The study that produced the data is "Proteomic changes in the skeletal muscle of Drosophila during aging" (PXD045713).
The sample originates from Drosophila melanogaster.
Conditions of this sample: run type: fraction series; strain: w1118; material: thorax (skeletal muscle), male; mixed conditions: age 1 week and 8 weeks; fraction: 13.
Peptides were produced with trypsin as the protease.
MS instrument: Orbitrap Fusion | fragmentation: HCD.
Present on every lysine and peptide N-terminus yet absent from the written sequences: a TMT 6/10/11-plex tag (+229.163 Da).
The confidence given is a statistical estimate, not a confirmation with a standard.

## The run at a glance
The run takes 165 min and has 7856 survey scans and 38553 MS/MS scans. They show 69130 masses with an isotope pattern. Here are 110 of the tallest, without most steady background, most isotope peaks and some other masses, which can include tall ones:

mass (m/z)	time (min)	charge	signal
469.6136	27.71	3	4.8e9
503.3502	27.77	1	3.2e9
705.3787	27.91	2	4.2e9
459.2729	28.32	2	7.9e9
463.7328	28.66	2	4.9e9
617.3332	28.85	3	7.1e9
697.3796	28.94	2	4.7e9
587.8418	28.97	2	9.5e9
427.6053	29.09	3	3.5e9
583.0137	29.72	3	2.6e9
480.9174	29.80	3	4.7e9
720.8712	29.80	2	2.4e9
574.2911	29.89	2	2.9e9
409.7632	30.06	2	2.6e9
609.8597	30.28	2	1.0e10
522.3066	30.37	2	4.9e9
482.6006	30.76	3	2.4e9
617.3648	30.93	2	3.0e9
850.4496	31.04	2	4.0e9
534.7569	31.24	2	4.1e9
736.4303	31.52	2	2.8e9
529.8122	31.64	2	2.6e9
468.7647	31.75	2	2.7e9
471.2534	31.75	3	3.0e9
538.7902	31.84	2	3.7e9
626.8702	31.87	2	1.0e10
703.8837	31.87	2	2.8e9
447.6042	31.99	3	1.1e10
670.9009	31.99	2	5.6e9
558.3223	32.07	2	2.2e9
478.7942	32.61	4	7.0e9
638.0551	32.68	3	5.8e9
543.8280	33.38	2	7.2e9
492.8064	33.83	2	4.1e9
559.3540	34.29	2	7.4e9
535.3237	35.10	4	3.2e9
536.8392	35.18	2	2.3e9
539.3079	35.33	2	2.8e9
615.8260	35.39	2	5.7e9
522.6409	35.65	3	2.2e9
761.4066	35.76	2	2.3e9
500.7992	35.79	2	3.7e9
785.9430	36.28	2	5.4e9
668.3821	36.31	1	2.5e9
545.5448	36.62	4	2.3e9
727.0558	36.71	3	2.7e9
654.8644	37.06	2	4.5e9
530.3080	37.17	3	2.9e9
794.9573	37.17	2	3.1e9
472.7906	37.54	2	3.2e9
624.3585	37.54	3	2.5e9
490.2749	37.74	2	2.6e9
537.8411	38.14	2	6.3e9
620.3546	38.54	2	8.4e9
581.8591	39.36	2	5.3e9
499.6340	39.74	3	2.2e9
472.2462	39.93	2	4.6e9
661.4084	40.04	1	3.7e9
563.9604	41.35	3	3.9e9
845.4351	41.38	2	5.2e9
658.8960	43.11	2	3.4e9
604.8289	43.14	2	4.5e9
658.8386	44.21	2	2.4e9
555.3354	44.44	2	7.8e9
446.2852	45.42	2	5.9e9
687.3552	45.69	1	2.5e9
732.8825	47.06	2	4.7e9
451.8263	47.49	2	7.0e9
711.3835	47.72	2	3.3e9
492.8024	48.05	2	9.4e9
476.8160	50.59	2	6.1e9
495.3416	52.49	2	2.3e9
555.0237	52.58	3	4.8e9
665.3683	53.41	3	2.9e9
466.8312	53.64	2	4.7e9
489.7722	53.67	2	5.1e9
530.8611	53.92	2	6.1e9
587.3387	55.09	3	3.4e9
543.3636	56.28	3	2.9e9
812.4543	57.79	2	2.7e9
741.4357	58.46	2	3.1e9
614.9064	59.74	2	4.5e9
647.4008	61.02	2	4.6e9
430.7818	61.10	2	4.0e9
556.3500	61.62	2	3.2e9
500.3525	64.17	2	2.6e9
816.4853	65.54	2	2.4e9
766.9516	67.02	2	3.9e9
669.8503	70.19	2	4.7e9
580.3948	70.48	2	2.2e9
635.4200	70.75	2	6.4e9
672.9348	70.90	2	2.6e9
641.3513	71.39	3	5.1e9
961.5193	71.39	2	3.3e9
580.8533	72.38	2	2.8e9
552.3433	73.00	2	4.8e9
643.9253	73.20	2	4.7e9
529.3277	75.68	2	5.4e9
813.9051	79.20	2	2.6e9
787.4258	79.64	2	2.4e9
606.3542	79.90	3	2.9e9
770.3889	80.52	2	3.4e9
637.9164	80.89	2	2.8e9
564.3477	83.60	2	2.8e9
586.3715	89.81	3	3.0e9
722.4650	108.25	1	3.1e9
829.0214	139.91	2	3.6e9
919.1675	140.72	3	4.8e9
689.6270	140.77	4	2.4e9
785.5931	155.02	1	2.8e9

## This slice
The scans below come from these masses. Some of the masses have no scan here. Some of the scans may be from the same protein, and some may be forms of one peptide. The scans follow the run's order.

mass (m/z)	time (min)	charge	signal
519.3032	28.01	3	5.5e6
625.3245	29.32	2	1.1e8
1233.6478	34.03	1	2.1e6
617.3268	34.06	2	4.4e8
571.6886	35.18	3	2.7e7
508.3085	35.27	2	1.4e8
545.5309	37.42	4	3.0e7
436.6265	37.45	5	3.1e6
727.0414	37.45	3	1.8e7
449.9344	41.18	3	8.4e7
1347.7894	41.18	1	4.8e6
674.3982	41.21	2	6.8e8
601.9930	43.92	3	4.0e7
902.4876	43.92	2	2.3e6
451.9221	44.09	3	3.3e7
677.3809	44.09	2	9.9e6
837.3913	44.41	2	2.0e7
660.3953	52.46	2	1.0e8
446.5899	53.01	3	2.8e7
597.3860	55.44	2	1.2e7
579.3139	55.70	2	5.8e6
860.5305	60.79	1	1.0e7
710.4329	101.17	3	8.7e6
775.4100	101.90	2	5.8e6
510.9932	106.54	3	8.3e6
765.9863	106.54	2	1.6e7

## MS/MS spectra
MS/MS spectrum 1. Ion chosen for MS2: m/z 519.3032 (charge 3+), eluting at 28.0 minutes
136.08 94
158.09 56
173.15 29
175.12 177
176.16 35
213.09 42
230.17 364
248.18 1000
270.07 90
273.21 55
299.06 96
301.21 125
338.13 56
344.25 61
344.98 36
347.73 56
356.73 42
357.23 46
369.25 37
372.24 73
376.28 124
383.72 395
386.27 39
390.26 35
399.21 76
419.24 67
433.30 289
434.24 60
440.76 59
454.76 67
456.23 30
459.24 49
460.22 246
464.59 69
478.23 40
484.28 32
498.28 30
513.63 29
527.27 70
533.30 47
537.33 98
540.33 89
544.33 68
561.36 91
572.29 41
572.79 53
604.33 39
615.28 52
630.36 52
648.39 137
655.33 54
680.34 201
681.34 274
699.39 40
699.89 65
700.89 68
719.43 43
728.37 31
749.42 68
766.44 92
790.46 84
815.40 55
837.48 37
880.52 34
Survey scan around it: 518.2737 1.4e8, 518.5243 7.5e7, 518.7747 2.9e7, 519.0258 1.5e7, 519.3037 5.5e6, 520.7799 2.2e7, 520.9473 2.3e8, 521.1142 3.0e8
Fragment ions: 230.17: tag ion, 376.28: y1, 383.72: b5^2, 386.27: b1, 419.24: b6^2, 433.30: y2, 454.76: b7^2, 498.28: b8^2, 513.63: precursor-NH3^3, 537.33: b3-NH3, 544.33: y3-NH3, 561.36: y3, 648.39: y4, 719.43: y5, 749.42: b5-NH3, 766.44: b5, 790.46: y6, 837.48: b6
Peptide matches:
1. RPAPDAASQGK [99%]
Source protein: LP05054p (Dmel\CG3702, Q9VQX6)

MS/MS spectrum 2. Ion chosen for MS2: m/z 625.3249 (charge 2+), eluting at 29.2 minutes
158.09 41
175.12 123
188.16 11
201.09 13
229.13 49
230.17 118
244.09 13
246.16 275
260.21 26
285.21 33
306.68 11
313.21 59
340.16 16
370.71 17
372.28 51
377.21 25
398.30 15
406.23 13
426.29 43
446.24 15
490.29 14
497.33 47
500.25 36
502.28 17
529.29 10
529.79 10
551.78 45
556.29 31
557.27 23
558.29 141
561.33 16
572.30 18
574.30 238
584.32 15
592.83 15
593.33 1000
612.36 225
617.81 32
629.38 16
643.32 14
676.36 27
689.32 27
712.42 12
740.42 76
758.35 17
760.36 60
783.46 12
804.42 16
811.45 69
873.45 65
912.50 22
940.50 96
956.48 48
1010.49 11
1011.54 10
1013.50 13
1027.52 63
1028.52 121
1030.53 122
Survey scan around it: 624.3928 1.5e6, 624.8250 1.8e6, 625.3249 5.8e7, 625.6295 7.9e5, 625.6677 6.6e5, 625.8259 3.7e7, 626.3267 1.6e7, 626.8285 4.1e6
Fragment ions: 158.09: y1-NH3, 175.12: y1, 229.13: y2-NH3, 230.17: tag ion, 246.16: y2, 377.21: b1, 426.29: b2-CH4SO, 446.24: y4, 490.29: b2, 497.33: b3-CH4SO, 556.29: y5-H2O, 557.27: y5-NH3, 561.33: b3, 574.30: y5, 593.33: precursor-CH4SO^2, 612.36: b4-CH4SO, 676.36: b4, 689.32: y6, 740.42: b5-CH4SO, 760.36: y7, 804.42: b5, 811.45: b6-CH4SO, 873.45: y8, 940.50: b7-CH4SO, 1011.54: b8-CH4SO
Peptide matches:
1. M[Oxidation]LADQAEAR [99%]
Source protein: Large ribosomal subunit protein eL19 (RpL19, P36241)

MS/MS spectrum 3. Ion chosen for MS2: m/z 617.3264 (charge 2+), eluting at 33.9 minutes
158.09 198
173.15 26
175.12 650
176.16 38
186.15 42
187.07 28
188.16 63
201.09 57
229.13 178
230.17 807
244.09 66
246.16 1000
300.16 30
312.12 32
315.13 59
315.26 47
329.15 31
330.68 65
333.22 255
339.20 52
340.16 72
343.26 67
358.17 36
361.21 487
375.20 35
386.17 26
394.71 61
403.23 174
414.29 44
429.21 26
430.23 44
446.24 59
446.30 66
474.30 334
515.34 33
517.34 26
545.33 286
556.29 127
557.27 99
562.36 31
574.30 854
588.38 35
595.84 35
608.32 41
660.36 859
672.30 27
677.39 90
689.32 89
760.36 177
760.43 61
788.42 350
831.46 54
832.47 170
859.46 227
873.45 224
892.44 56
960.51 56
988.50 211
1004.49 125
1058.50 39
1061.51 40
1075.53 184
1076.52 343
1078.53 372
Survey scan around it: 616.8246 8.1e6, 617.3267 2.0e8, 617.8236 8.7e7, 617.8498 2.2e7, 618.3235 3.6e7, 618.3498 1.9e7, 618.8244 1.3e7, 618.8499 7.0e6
Against scan 2, this peptide measures about 16.00 Da lighter. The peaks in common include scan 2's y1, y2, y4, y5, y6, y7 and y8. Shifted by that mass: scan 2's b1 to 361.21, b2 to 474.30, b3 to 545.33, b4 to 660.36, b5 to 788.42.
Fragment ions: 158.09: y1-NH3, 175.12: y1, 187.07: int. AD, 201.09: int. AE, 229.13: y2-NH3, 230.17: tag ion, 244.09: int. DQ, 246.16: y2, 300.16: int. LAD, 315.13: int. ADQ, 329.15: int. QAE, 333.22: a1, 358.17: y3-NH3, 361.21: b1, 375.20: y3, 386.17: int. ADQA, 429.21: y4-NH3, 446.24: y4, 446.30: a2, 474.30: b2, 517.34: a3, 545.33: b3, 556.29: y5-H2O, 557.27: y5-NH3, 574.30: y5, 608.32: precursor-H2O^2, 660.36: b4, 672.30: y6-NH3, 689.32: y6, 760.36: y7, 760.43: a5, 788.42: b5, 831.46: a6, 859.46: b6, 873.45: y8, 960.51: a7, 988.50: b7
Peptide matches:
1. MLADQAEAR [99%]
Source protein: Large ribosomal subunit protein eL19 (RpL19, P36241)

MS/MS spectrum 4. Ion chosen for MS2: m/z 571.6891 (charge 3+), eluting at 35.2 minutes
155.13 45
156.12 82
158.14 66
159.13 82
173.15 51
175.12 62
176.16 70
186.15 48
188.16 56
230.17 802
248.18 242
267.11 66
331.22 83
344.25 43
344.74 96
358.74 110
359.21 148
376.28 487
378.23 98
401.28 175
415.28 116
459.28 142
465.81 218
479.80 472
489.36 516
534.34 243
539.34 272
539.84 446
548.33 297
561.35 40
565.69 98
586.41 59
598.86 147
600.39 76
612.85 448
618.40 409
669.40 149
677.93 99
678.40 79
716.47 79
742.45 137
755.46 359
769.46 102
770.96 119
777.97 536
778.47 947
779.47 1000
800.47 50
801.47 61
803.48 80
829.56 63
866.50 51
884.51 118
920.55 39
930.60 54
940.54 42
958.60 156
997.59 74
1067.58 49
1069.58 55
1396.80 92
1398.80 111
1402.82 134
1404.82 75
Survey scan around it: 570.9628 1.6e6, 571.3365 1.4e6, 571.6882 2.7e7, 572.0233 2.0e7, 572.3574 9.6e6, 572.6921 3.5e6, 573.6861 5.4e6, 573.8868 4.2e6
Fragment ions: 230.17: tag ion, 331.22: a1, 358.74: b2^2, 359.21: b1, 376.28: y1, 378.23: y4^2, 415.28: b3^2, 479.80: b4^2, 489.36: y2, 548.33: b5^2, 565.69: precursor-H2O^3, 600.39: y3-H2O, 612.85: b6^2, 618.40: y3, 669.40: b7^2, 677.93: y7^2, 716.47: b2, 755.46: y4, 829.56: b3, 866.50: y5-H2O, 884.51: y5, 930.60: a4, 958.60: b4, 997.59: y6
Peptide matches:
1. EKLEHELK [99%]
Source protein: LP05054p (Dmel\CG3702, Q9VQX6)

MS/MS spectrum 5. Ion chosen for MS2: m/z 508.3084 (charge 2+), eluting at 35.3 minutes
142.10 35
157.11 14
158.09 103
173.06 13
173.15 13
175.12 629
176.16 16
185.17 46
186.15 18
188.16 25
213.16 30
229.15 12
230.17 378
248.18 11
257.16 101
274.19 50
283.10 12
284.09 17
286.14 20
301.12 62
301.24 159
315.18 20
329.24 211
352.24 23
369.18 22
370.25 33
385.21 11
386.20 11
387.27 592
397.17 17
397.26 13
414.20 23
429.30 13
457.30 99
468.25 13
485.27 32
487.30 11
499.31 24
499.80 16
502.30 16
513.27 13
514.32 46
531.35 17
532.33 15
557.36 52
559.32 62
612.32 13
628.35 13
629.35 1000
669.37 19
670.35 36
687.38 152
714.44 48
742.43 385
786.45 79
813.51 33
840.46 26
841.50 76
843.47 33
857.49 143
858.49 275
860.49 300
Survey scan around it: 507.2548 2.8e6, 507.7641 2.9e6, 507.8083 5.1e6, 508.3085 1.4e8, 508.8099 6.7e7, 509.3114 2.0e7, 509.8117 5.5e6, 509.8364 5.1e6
Fragment ions: 157.11: y1-H2O, 158.09: y1-NH3, 173.06: int. GD, 175.12: y1, 185.17: int. LV-CO, 213.16: int. LV, 230.17: tag ion, 257.16: y2-NH3, 274.19: y2, 286.14: int. GDL, 301.12: int. QGD, 301.24: a1, 329.24: b1, 370.25: y3-NH3, 385.21: int. GDLV, 387.27: y3, 414.20: int. QGDL, 429.30: a2, 457.30: b2, 485.27: y4-NH3, 499.31: precursor-H2O^2, 499.80: precursor-NH3^2, 502.30: y4, 514.32: b3, 559.32: y5, 612.32: b4-NH3, 629.35: b4, 669.37: y6-H2O, 670.35: y6-NH3, 687.38: y6, 714.44: a5, 742.43: b5, 813.51: a6, 841.50: b6
Peptide matches:
1. VQGDLVR [99%]
Source protein: histidine--tRNA ligase (HisRS, Q8IQX8)

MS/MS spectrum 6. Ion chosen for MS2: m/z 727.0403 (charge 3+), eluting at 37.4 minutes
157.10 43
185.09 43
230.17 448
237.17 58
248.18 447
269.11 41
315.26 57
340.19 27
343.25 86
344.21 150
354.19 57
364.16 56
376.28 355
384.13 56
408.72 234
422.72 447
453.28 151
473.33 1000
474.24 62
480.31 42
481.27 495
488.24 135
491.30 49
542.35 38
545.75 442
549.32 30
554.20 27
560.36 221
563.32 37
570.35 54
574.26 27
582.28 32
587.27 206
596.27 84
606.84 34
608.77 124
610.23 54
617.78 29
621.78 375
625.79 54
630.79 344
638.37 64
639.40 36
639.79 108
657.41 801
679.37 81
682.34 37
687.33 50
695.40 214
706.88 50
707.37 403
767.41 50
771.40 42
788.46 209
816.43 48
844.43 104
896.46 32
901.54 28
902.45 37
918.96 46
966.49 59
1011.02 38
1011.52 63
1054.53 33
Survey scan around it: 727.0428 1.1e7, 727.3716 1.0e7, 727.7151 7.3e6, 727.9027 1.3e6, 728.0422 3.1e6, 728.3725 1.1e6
Fragment ions: 157.10: int. PS-CO, 185.09: int. PS, 230.17: tag ion, 237.17: y2^2, 269.11: int. HM, 344.21: b1, 354.19: b4^2, 364.16: int. HPE, 376.28: y1, 384.13: int. HMD, 422.72: b5^2, 453.28: a2, 473.33: y2, 481.27: b2, 488.24: b6^2, 542.35: y3-H2O, 545.75: b7^2, 560.36: y3, 587.27: b8-H2O^2, 596.27: b8^2, 610.23: int. PEHMD, 630.79: b9-H2O^2, 639.40: y4-H2O, 639.79: b9^2, 657.41: y4, 679.37: a4, 687.33: b10-H2O^2, 707.37: b4, 788.46: y5, 816.43: a5, 844.43: b5, 901.54: y6
Peptide matches:
1. NHPEHMDTSIMPSPK [99%]
Source protein: Glycerol-3-phosphate dehydrogenase [NAD(+)], cytoplasmic (Gpdh1, P13706)

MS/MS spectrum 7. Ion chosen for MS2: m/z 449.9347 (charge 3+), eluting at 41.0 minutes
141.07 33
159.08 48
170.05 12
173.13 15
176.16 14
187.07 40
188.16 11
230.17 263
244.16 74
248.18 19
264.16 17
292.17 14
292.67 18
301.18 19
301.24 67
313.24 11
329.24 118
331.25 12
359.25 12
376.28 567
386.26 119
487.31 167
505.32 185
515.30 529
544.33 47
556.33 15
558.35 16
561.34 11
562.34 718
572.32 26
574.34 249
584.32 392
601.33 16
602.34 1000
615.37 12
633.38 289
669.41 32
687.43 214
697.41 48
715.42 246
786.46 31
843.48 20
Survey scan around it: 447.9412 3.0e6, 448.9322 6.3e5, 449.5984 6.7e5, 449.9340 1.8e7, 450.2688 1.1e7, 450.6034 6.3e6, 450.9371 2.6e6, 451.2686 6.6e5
Fragment ions: 159.08: int. GE-CO, 187.07: int. GE, 230.17: tag ion, 244.16: y2-H2O^2, 301.24: a1, 329.24: b1, 359.25: y1-NH3, 376.28: y1, 386.26: b2, 487.31: a3, 505.32: y2, 515.30: b3, 544.33: y3-H2O, 562.34: y3, 574.34: a4, 584.32: b4-H2O, 602.34: b4, 615.37: y4-H2O, 633.38: y4, 687.43: a5, 697.41: b5-H2O, 715.42: b5, 786.46: b6, 843.48: b7
Peptide matches:
1. VGESLAGEK [99%]
Source protein: Dihydropteridine reductase (Dhpr, Q9VSU6)

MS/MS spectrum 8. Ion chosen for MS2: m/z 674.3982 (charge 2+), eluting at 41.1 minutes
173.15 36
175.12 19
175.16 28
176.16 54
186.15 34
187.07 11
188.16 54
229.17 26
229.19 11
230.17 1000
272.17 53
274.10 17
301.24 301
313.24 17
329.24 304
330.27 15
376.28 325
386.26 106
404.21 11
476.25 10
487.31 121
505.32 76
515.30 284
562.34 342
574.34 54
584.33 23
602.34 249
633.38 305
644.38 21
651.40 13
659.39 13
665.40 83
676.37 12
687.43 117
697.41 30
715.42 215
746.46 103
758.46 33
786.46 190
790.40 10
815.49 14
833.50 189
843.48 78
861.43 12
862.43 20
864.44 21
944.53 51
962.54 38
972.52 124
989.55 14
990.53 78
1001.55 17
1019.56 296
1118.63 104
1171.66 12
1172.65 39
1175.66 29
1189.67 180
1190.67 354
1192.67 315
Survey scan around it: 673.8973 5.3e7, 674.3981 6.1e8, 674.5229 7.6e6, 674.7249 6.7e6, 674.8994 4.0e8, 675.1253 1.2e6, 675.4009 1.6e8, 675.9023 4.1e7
The same neutral mass as scan 7, at another charge and at about the same time. Shared peaks include that scan's b4, b5, b6, b7, y1, y2, y3 and y4.
Fragment ions: 187.07: int. GE, 230.17: tag ion, 274.10: int. GES, 301.24: a1, 329.24: b1, 376.28: y1, 386.26: b2, 487.31: a3, 505.32: y2, 515.30: b3, 562.34: y3, 574.34: a4, 584.33: b4-H2O, 602.34: b4, 633.38: y4, 665.40: precursor-H2O^2, 687.43: a5, 697.41: b5-H2O, 715.42: b5, 746.46: y5, 758.46: a6, 786.46: b6, 815.49: y6-H2O, 833.50: y6, 843.48: b7, 944.53: y7-H2O, 962.54: y7, 972.52: b8, 1001.55: y8-H2O, 1019.56: y8
Peptide matches:
1. VGESLAGEK [99%]
Source protein: Dihydropteridine reductase (Dhpr, Q9VSU6)

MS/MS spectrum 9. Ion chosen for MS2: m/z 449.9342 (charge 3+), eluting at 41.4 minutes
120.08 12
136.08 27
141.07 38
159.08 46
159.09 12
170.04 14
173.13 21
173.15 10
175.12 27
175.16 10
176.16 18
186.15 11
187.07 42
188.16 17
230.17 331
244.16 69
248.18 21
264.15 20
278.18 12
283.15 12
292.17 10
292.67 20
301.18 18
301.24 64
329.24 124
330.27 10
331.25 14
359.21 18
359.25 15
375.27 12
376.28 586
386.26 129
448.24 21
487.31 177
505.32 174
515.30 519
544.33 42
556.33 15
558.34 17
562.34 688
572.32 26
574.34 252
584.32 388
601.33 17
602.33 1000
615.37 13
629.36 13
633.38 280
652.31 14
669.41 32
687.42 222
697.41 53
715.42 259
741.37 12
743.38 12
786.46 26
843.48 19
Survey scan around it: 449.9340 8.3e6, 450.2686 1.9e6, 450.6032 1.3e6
Same neutral mass as scan 8, at another charge and at about the same time. Shared peaks include scan 8's b4, b5, b6, b7, y1, y2, y3 and y4.
Fragment ions: 159.08: int. GE-CO, 187.07: int. GE, 230.17: tag ion, 244.16: y2-H2O^2, 301.24: a1, 329.24: b1, 359.25: y1-NH3, 376.28: y1, 386.26: b2, 487.31: a3, 505.32: y2, 515.30: b3, 544.33: y3-H2O, 562.34: y3, 574.34: a4, 584.32: b4-H2O, 602.33: b4, 615.37: y4-H2O, 633.38: y4, 687.42: a5, 697.41: b5-H2O, 715.42: b5, 786.46: b6, 843.48: b7
Peptide matches:
1. VGESLAGEK [99%]
Source protein: Dihydropteridine reductase (Dhpr, Q9VSU6)

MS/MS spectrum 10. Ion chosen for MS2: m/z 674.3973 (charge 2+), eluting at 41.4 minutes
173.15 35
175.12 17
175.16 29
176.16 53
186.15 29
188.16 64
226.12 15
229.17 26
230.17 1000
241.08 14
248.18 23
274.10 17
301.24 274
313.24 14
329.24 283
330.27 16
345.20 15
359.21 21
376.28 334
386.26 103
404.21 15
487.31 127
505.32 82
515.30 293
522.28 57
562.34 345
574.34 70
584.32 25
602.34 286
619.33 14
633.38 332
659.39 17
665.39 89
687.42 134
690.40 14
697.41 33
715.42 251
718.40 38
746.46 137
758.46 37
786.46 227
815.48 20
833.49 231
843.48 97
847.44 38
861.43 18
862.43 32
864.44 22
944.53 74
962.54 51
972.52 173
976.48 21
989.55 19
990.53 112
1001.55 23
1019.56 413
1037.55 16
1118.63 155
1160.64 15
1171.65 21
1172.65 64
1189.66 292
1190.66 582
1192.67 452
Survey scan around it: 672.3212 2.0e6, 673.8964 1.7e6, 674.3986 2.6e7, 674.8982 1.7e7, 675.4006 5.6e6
Same neutral mass as scan 9, in a different charge state and at about the same time. Recurring here: that scan's b4, b5, b6, b7, y1, y2, y3 and y4.
Fragment ions: 230.17: tag ion, 274.10: int. GES, 301.24: a1, 329.24: b1, 376.28: y1, 386.26: b2, 487.31: a3, 505.32: y2, 515.30: b3, 562.34: y3, 574.34: a4, 584.32: b4-H2O, 602.34: b4, 633.38: y4, 665.39: precursor-H2O^2, 687.42: a5, 697.41: b5-H2O, 715.42: b5, 746.46: y5, 758.46: a6, 786.46: b6, 815.48: y6-H2O, 833.49: y6, 843.48: b7, 944.53: y7-H2O, 962.54: y7, 972.52: b8, 1001.55: y8-H2O, 1019.56: y8
Peptide matches:
1. VGESLAGEK [99%]
Source protein: Dihydropteridine reductase (Dhpr, Q9VSU6)

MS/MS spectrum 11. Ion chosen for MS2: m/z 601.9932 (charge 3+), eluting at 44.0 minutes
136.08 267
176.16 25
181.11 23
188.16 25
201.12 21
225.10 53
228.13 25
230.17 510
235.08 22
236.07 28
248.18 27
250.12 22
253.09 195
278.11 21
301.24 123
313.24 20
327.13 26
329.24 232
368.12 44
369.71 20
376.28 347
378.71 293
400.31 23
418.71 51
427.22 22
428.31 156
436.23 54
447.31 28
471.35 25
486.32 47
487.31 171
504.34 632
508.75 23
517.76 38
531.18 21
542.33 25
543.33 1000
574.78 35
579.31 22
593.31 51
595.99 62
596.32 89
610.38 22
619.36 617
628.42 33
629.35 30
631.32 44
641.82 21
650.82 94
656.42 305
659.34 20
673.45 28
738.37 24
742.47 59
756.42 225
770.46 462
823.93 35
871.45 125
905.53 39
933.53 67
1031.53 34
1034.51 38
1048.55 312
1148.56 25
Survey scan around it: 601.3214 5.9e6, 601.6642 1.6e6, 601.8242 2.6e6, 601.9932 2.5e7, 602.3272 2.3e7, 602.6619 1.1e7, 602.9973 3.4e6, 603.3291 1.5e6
Fragment ions: 136.08: immonium Y, 225.10: int. DH-CO, 228.13: int. IN, 230.17: tag ion, 250.12: int. NY-CO, 253.09: int. DH, 278.11: int. NY, 301.24: a1, 329.24: b1, 368.12: int. DHD, 369.71: y4-H2O^2, 376.28: y1, 378.71: y4^2, 400.31: a2, 427.22: y5-H2O^2, 428.31: b2, 436.23: y5^2, 486.32: y2-H2O, 487.31: y2-NH3, 504.34: y2, 508.75: y6-H2O^2, 517.76: y6^2, 531.18: int. YDHD, 543.33: b3, 574.78: y7^2, 593.31: b8^2, 595.99: precursor-H2O^3, 596.32: precursor-NH3^3, 619.36: y3, 628.42: a4, 631.32: y8^2, 641.82: b9-H2O^2, 650.82: b9^2, 656.42: b4, 738.37: y10^2, 742.47: a5, 756.42: y4, 770.46: b5, 871.45: y5, 905.53: a6, 933.53: b6, 1031.53: b7-NH3, 1034.51: y6, 1048.55: b7, 1148.56: y7
Peptide matches:
1. VVDINYDHDQK [99%]
Source protein: LP05054p (Dmel\CG3702, Q9VQX6)

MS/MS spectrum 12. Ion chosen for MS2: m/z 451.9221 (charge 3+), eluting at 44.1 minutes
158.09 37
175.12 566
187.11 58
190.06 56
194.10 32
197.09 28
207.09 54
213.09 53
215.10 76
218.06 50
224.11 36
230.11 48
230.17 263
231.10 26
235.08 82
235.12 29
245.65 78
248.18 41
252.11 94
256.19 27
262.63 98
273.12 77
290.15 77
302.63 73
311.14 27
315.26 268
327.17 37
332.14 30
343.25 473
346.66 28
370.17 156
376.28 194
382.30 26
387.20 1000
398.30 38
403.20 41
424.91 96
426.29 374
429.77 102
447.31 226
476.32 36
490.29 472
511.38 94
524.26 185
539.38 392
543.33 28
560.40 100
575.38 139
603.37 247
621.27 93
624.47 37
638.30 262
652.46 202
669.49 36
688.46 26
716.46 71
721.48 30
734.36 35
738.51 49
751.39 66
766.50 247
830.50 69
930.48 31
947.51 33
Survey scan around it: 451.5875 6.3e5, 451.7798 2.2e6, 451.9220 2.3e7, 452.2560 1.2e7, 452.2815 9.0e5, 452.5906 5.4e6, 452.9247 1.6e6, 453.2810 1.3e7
Fragment ions: 158.09: y1-NH3, 175.12: y1, 194.10: y3^2, 213.09: int. PD, 224.11: int. NH-CO, 230.17: tag ion, 235.12: int. HP, 252.11: int. NH, 262.63: y4^2, 273.12: y2-NH3, 290.15: y2, 311.14: y5-NH3^2, 315.26: a1, 343.25: b1, 370.17: y3-NH3, 387.20: y3, 426.29: b2-CH4SO, 490.29: b2, 524.26: y4, 539.38: b3-CH4SO, 575.38: a3, 603.37: b3, 621.27: y5-NH3, 638.30: y5, 652.46: b4-CH4SO, 688.46: a4, 716.46: b4, 734.36: y6-NH3, 751.39: y6, 766.50: b5-CH4SO, 830.50: b5, 947.51: y8-CH4SO
Peptide matches:
1. IM[Oxidation]LLNHPDR [99%]
Source protein: Mitochondrial import inner membrane translocase subunit TIM14 (Tim14, Q9VTJ8)

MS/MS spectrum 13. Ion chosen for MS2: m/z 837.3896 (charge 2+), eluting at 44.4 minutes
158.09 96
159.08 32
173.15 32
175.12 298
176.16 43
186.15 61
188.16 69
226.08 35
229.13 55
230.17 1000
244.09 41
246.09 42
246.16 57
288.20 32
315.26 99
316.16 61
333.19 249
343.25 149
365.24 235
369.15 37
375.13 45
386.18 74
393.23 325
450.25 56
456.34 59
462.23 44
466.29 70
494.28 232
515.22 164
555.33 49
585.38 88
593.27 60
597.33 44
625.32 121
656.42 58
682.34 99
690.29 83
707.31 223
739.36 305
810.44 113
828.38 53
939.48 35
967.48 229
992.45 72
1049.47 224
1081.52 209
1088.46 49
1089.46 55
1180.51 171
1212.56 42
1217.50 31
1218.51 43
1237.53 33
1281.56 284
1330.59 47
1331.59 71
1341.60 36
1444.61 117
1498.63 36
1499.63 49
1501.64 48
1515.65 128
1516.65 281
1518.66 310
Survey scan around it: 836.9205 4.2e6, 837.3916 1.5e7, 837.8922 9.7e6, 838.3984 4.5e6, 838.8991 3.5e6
Fragment ions: 158.09: y1-NH3, 159.08: int. SA, 175.12: y1, 226.08: int. EN-H2O, 229.13: y2-NH3, 230.17: tag ion, 244.09: int. EN, 246.09: int. NM, 246.16: y2, 316.16: y3-NH3, 333.19: y3, 365.24: a1, 375.13: int. ENM, 393.23: b1, 462.23: y4, 466.29: a2, 494.28: b2, 593.27: y5, 597.33: a3, 625.32: b3, 682.34: b4, 690.29: y6-NH3, 707.31: y6, 739.36: b5, 828.38: precursor-H2O^2, 939.48: a7, 967.48: b7, 992.45: y9, 1049.47: y10, 1081.52: b8, 1180.51: y11, 1212.56: b9, 1281.56: y12, 1341.60: b10
Peptide matches:
1. YTMGGVENMESAR [90%]
Source protein: ER membrane protein complex subunit 2 (EMC2A, Q8SZM8)

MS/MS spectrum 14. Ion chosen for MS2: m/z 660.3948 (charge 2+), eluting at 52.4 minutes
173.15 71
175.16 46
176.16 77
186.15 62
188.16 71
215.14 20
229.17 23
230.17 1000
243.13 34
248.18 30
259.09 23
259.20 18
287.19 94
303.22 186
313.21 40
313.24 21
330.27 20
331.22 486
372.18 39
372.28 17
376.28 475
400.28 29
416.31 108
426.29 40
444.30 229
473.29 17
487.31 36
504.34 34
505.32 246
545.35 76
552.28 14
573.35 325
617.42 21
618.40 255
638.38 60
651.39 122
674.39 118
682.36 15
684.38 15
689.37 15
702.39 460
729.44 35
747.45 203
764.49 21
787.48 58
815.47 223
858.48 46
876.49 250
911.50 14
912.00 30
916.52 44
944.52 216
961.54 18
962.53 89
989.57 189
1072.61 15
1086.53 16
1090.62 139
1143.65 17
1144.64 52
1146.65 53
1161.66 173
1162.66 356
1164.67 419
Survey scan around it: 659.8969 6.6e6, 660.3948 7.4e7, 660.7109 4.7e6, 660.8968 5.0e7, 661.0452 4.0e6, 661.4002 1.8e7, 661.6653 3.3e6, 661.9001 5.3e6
Fragment ions: 215.14: int. IE-CO, 230.17: tag ion, 243.13: int. IE, 259.09: int. EE, 303.22: a1, 331.22: b1, 372.18: int. IEE, 376.28: y1, 416.31: a2, 426.29: b2-H2O, 444.30: b2, 487.31: y2-H2O, 505.32: y2, 545.35: a3, 573.35: b3, 618.40: y3, 651.39: precursor-H2O^2, 674.39: a4, 684.38: b4-H2O, 702.39: b4, 729.44: y4-H2O, 747.45: y4, 787.48: a5, 815.47: b5, 858.48: y5-H2O, 876.49: y5, 916.52: a6, 944.52: b6, 989.57: y6
Peptide matches:
1. TIEELEK [99%]
Source protein: Glycerol-3-phosphate dehydrogenase [NAD(+)], cytoplasmic (Gpdh1, P13706)
Another precursor seems to contribute: TAASEREELFIQK, charge 3, m/z 660.71; its peaks: 473.29: b3, 504.34: y2, 617.42: y3, 689.37: b5, 764.49: y4

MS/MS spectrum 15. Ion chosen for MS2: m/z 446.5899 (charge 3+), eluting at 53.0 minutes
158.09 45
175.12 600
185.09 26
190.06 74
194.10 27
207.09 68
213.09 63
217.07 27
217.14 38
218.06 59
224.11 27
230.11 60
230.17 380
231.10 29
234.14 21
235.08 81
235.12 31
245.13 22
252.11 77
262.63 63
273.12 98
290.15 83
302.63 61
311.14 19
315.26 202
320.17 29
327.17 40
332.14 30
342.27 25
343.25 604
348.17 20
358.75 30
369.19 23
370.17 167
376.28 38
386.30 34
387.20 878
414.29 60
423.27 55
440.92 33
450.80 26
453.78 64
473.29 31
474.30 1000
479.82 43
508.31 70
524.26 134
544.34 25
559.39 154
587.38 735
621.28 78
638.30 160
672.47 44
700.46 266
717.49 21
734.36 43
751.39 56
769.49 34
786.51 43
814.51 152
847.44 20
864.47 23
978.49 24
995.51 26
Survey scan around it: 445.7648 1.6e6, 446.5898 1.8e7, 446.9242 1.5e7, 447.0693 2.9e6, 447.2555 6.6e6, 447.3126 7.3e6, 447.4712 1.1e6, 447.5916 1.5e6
Relative to scan 12, the neutral mass is about 16.00 Da lighter. Shared peaks include that scan's y1, y2, y3, y3^2, y4, y4^2, y5 and y6. Moved by the same mass: that scan's b2 to 474.30, b3 to 587.38, b4 to 700.46, b5 to 814.51.
Fragment ions: 158.09: y1-NH3, 175.12: y1, 185.09: int. PD-CO, 194.10: y3^2, 213.09: int. PD, 217.14: int. ML-CO, 224.11: int. NH-CO, 230.17: tag ion, 235.12: int. HP, 245.13: int. ML, 252.11: int. NH, 262.63: y4^2, 273.12: y2-NH3, 290.15: y2, 311.14: y5-NH3^2, 315.26: a1, 343.25: b1, 369.19: y3-H2O, 370.17: y3-NH3, 387.20: y3, 440.92: precursor-NH3^3, 474.30: b2, 524.26: y4, 559.39: a3, 587.38: b3, 621.28: y5-NH3, 638.30: y5, 672.47: a4, 700.46: b4, 734.36: y6-NH3, 751.39: y6, 786.51: a5, 814.51: b5, 847.44: y7-NH3, 864.47: y7, 978.49: y8-NH3, 995.51: y8
Peptide matches:
1. IMLLNHPDR [99%]
Source protein: Mitochondrial import inner membrane translocase subunit TIM14 (Tim14, Q9VTJ8)

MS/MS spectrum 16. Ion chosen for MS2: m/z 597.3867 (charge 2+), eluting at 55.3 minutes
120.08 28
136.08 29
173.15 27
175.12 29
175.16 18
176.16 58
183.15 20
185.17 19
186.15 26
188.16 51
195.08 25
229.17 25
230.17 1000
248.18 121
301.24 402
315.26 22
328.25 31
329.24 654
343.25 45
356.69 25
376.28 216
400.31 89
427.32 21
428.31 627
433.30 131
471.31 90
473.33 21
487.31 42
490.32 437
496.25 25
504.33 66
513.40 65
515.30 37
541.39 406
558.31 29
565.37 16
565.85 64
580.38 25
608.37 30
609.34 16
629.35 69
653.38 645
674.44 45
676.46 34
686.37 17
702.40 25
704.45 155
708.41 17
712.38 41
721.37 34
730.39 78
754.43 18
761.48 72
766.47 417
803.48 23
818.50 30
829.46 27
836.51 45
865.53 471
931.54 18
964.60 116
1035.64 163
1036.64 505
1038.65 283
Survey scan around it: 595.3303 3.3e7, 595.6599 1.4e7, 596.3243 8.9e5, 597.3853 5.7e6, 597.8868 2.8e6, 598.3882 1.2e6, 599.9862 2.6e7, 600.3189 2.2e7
Fragment ions: 136.08: immonium Y, 230.17: tag ion, 301.24: a1, 329.24: b1, 376.28: y1, 400.31: a2, 428.31: b2, 433.30: y2, 490.32: y3, 513.40: a3, 541.39: b3, 653.38: y4, 676.46: a4, 704.45: b4, 761.48: b5, 766.47: y5, 818.50: b6, 865.53: y6
Peptide matches:
1. VVIYGGK [99%]
Source protein: Dihydropteridine reductase (Dhpr, Q9VSU6)

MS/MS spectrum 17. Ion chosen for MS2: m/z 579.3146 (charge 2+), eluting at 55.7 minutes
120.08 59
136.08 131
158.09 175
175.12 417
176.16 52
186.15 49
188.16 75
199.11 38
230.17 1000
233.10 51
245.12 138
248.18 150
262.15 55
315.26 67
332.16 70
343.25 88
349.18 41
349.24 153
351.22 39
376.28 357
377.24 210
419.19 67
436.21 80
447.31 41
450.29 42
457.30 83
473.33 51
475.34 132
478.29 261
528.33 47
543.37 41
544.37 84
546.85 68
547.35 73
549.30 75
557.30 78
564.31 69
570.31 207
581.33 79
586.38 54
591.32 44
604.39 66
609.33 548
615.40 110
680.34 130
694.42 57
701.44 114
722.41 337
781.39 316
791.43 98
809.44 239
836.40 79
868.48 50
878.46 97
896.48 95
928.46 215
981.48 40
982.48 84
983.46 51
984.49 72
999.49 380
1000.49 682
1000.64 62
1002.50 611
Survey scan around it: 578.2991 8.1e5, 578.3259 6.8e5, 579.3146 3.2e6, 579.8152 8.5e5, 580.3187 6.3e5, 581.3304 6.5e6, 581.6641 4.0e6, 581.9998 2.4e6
Fragment ions: 120.08: immonium F, 158.09: y1-NH3, 175.12: y1, 230.17: tag ion, 233.10: int. TM, 245.12: y2-NH3, 262.15: y2, 332.16: y3-NH3, 349.18: y3, 349.24: a1, 377.24: b1, 419.19: y4-NH3, 436.21: y4, 450.29: a2, 478.29: b2, 549.30: y5, 570.31: precursor-H2O^2, 581.33: a3, 591.32: b3-H2O, 609.33: b3, 680.34: y6, 694.42: a4, 722.41: b4, 781.39: y7, 791.43: b5-H2O, 809.44: b5, 868.48: a6, 878.46: b6-H2O, 896.48: b6
Peptide matches:
1. FTMLSSSR [99%]
Source protein: Neurexin 1 (Nrx-1, Q3KN41)

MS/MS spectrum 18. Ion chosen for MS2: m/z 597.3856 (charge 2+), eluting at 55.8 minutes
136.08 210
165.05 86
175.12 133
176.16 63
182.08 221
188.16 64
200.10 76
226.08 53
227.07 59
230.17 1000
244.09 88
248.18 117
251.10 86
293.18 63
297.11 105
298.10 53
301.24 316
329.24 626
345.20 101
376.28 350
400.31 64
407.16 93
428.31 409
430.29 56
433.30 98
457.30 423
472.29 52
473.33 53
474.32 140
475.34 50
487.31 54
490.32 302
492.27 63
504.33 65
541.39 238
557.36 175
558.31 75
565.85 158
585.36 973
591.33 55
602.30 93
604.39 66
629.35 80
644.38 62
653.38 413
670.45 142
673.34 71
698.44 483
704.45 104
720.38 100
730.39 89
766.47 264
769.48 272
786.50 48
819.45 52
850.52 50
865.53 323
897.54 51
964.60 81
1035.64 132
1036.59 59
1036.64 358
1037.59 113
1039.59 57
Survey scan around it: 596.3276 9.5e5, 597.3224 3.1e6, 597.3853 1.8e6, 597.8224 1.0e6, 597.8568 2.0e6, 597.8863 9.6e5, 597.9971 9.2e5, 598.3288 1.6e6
Same precursor as scan 16. Shared peaks include that scan's b3, b4, y1, y2, y3, y4, y5 and y6.
Fragment ions: 136.08: immonium Y, 230.17: tag ion, 301.24: a1, 329.24: b1, 376.28: y1, 400.31: a2, 428.31: b2, 433.30: y2, 490.32: y3, 541.39: b3, 653.38: y4, 704.45: b4, 766.47: y5, 865.53: y6
Peptide matches:
1. VVIYGGK [99%]
Source protein: Dihydropteridine reductase (Dhpr, Q9VSU6)

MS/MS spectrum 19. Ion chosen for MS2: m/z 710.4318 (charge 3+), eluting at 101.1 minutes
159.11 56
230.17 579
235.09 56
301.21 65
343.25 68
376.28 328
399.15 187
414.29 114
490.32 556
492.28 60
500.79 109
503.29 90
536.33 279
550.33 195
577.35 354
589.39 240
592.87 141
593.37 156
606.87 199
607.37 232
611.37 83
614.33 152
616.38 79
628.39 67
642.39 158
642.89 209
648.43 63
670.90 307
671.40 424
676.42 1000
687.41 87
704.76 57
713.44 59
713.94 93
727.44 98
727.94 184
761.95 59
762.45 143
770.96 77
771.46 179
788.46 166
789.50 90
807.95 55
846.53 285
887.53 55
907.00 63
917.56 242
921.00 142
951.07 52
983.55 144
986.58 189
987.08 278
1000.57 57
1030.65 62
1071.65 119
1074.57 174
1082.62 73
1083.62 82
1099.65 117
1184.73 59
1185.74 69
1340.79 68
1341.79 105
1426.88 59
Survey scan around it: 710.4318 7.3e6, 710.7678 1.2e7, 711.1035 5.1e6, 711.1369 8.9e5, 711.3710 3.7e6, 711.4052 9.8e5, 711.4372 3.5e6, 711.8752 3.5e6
Fragment ions: 230.17: tag ion, 343.25: b1, 376.28: y1, 490.32: y2, 492.28: b7-NH3^2, 500.79: b7^2, 550.33: b8^2, 589.39: y3, 606.87: b9^2, 607.37: b9^2+i, 611.37: b3-NH3, 628.39: b3, 642.39: b10^2, 642.89: b10^2+i, 670.90: b11^2, 671.40: b11^2+i, 676.42: y4, 704.76: precursor-NH3^3, 727.44: b12^2, 761.95: b13-H2O^2, 770.96: b13^2, 789.50: y5, 846.53: y6, 917.56: y7, 983.55: b7-NH3, 1000.57: b7, 1030.65: y8, 1071.65: a8, 1082.62: b8-NH3, 1083.62: b8-NH3+i, 1099.65: b8, 1340.79: b11, 1341.79: b11+i
Peptide matches:
1. IERPFAGVIAGLSVNK [99%]
Source protein: Neurexin 1 (Nrx-1, Q3KN41)

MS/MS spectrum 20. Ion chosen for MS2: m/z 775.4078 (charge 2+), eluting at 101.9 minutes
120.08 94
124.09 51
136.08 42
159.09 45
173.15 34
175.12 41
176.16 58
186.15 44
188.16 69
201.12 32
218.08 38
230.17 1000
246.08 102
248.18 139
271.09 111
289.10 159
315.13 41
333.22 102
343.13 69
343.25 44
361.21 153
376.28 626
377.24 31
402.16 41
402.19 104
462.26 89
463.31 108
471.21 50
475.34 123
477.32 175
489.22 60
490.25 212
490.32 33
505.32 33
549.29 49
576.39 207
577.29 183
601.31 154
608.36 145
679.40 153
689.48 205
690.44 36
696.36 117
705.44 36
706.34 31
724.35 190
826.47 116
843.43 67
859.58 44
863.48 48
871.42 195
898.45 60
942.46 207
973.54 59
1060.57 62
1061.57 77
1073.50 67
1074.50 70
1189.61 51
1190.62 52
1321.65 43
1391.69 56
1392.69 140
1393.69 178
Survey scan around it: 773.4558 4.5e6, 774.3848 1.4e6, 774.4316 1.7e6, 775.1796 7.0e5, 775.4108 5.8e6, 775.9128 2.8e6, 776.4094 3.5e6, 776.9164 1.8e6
Fragment ions: 120.08: immonium F, 230.17: tag ion, 333.22: a1, 361.21: b1, 376.28: y1, 462.26: a2, 477.32: y2, 490.25: b2, 549.29: a3, 577.29: b3, 608.36: y3, 679.40: y4, 696.36: a4, 706.34: b4-H2O, 724.35: b4, 826.47: y5, 843.43: a5, 871.42: b5, 942.46: b6, 973.54: y6, 1060.57: y7, 1061.57: y7+i, 1073.50: b7, 1074.50: b7+i, 1189.61: y8, 1190.62: y8+i
Peptide matches:
1. MESFFAMTK [90%]
Source protein: LP05054p (Dmel\CG3702, Q9VQX6)

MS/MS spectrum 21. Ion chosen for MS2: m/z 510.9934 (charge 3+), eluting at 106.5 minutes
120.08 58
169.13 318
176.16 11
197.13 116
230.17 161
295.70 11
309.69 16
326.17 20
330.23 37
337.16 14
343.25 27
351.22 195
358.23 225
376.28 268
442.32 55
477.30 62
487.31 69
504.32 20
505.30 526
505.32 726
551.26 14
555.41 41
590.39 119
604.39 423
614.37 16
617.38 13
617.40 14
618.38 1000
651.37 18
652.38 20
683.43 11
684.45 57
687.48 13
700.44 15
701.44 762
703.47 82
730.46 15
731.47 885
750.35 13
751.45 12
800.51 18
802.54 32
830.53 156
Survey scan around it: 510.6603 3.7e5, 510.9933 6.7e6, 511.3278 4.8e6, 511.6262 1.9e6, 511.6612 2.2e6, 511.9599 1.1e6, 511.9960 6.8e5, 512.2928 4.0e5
Fragment ions: 120.08: immonium F, 169.13: int. VP-CO, 197.13: int. VP, 230.17: tag ion, 326.17: int. PVE, 330.23: a1, 351.22: y4^2, 358.23: b1, 376.28: y1, 477.30: a2, 487.31: y2-H2O, 505.30: b2, 505.32: y2, 590.39: a3, 604.39: y3, 618.38: b3, 683.43: y4-H2O, 701.44: y4, 703.47: a4, 731.47: b4, 800.51: y5, 802.54: a5, 830.53: b5
Peptide matches:
1. QFLLVPVEK [99%]
Source protein: LD22649p (red, Q961C8)

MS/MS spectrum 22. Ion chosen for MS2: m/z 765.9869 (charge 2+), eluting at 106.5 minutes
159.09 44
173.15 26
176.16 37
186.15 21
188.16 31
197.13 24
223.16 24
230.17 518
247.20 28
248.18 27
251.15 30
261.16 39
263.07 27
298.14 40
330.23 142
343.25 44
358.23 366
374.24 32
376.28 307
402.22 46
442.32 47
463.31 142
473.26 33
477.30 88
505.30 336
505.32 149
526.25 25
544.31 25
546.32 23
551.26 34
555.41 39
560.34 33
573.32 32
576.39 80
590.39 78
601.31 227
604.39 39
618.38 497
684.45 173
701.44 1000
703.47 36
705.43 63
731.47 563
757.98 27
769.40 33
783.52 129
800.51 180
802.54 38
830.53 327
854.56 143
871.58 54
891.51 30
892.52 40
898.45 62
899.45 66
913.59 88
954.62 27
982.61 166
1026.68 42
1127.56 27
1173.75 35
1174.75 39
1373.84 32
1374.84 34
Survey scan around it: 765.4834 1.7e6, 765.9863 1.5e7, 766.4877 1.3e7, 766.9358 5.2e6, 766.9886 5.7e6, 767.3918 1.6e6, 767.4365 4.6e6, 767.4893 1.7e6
The same neutral mass as scan 21, at another charge and at about the same time. The peaks in common include that scan's b3, b4, b5, y1, y2, y3, y4 and y5.
Fragment ions: 197.13: int. VP, 230.17: tag ion, 261.16: int. FL, 330.23: a1, 358.23: b1, 374.24: int. FLL, 376.28: y1, 477.30: a2, 505.30: b2, 505.32: y2, 590.39: a3, 604.39: y3, 618.38: b3, 701.44: y4, 703.47: a4, 731.47: b4, 800.51: y5, 802.54: a5, 830.53: b5, 913.59: y6, 1026.68: y7, 1173.75: y8, 1174.75: y8+i
Peptide matches:
1. QFLLVPVEK [99%]
Source protein: LD22649p (red, Q961C8)

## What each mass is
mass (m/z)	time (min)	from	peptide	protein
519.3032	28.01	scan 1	RPAPDAASQGK	LP05054p (Q9VQX6)
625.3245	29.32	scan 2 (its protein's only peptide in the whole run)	M[Oxidation]LADQAEAR	RpL19 (rests on one peptide)
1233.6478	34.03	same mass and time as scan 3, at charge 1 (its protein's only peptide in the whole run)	MLADQAEAR	RpL19 (rests on one peptide)
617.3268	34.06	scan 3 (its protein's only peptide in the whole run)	MLADQAEAR	RpL19 (rests on one peptide)
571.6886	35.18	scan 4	EKLEHELK	LP05054p (Q9VQX6)
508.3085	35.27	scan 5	VQGDLVR	HisRS
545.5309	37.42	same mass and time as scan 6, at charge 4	NHPEHMDTSIMPSPK	Gpdh1
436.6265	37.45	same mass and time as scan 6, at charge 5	NHPEHMDTSIMPSPK	Gpdh1
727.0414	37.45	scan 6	NHPEHMDTSIMPSPK	Gpdh1
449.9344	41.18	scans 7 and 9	VGESLAGEK	Dhpr
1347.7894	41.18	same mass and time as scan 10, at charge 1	VGESLAGEK	Dhpr
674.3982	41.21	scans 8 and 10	VGESLAGEK	Dhpr
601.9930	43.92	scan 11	VVDINYDHDQK	LP05054p (Q9VQX6)
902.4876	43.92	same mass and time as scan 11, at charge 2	VVDINYDHDQK	LP05054p (Q9VQX6)
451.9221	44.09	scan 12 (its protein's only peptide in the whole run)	IM[Oxidation]LLNHPDR	Tim14 (rests on one peptide)
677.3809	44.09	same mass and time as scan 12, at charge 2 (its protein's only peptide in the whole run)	IM[Oxidation]LLNHPDR	Tim14 (rests on one peptide)
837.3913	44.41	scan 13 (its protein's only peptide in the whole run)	YTMGGVENMESAR	EMC2A (rests on one peptide)
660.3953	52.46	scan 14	TIEELEK	Gpdh1
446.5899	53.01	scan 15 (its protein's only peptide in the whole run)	IMLLNHPDR	Tim14 (rests on one peptide)
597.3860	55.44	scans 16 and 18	VVIYGGK	Dhpr
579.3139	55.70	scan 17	FTMLSSSR	Nrx-1
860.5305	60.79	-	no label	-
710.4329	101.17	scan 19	IERPFAGVIAGLSVNK	Nrx-1
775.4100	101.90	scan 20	MESFFAMTK	LP05054p (Q9VQX6)
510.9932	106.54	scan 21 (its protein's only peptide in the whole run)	QFLLVPVEK	red (rests on one peptide)
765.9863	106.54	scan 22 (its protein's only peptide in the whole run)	QFLLVPVEK	red (rests on one peptide)

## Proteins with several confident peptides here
- Scans 1, 4, 11 and 20: 4 peptides of LP05054p (Dmel\CG3702, Q9VQX6). These scans cover residues 44-52, 70-80, 213-220 and 437-447 of its 641 residues.
- Scans 6 and 14: 2 peptides of Glycerol-3-phosphate dehydrogenase [NAD(+)], cytoplasmic (Gpdh1, P13706). These scans cover residues 284-290 and 345-359 of its 363 residues.
- Scans 7, 8, 9, 10, 16 and 18: 2 peptides of Dihydropteridine reductase (Dhpr, Q9VSU6). These scans cover residues 6-12 and 64-72 of its 235 residues.
- Scans 17 and 19: 2 peptides of Neurexin 1 (Nrx-1, Q3KN41). These scans cover residues 480-487 and 1342-1357 of its 1840 residues.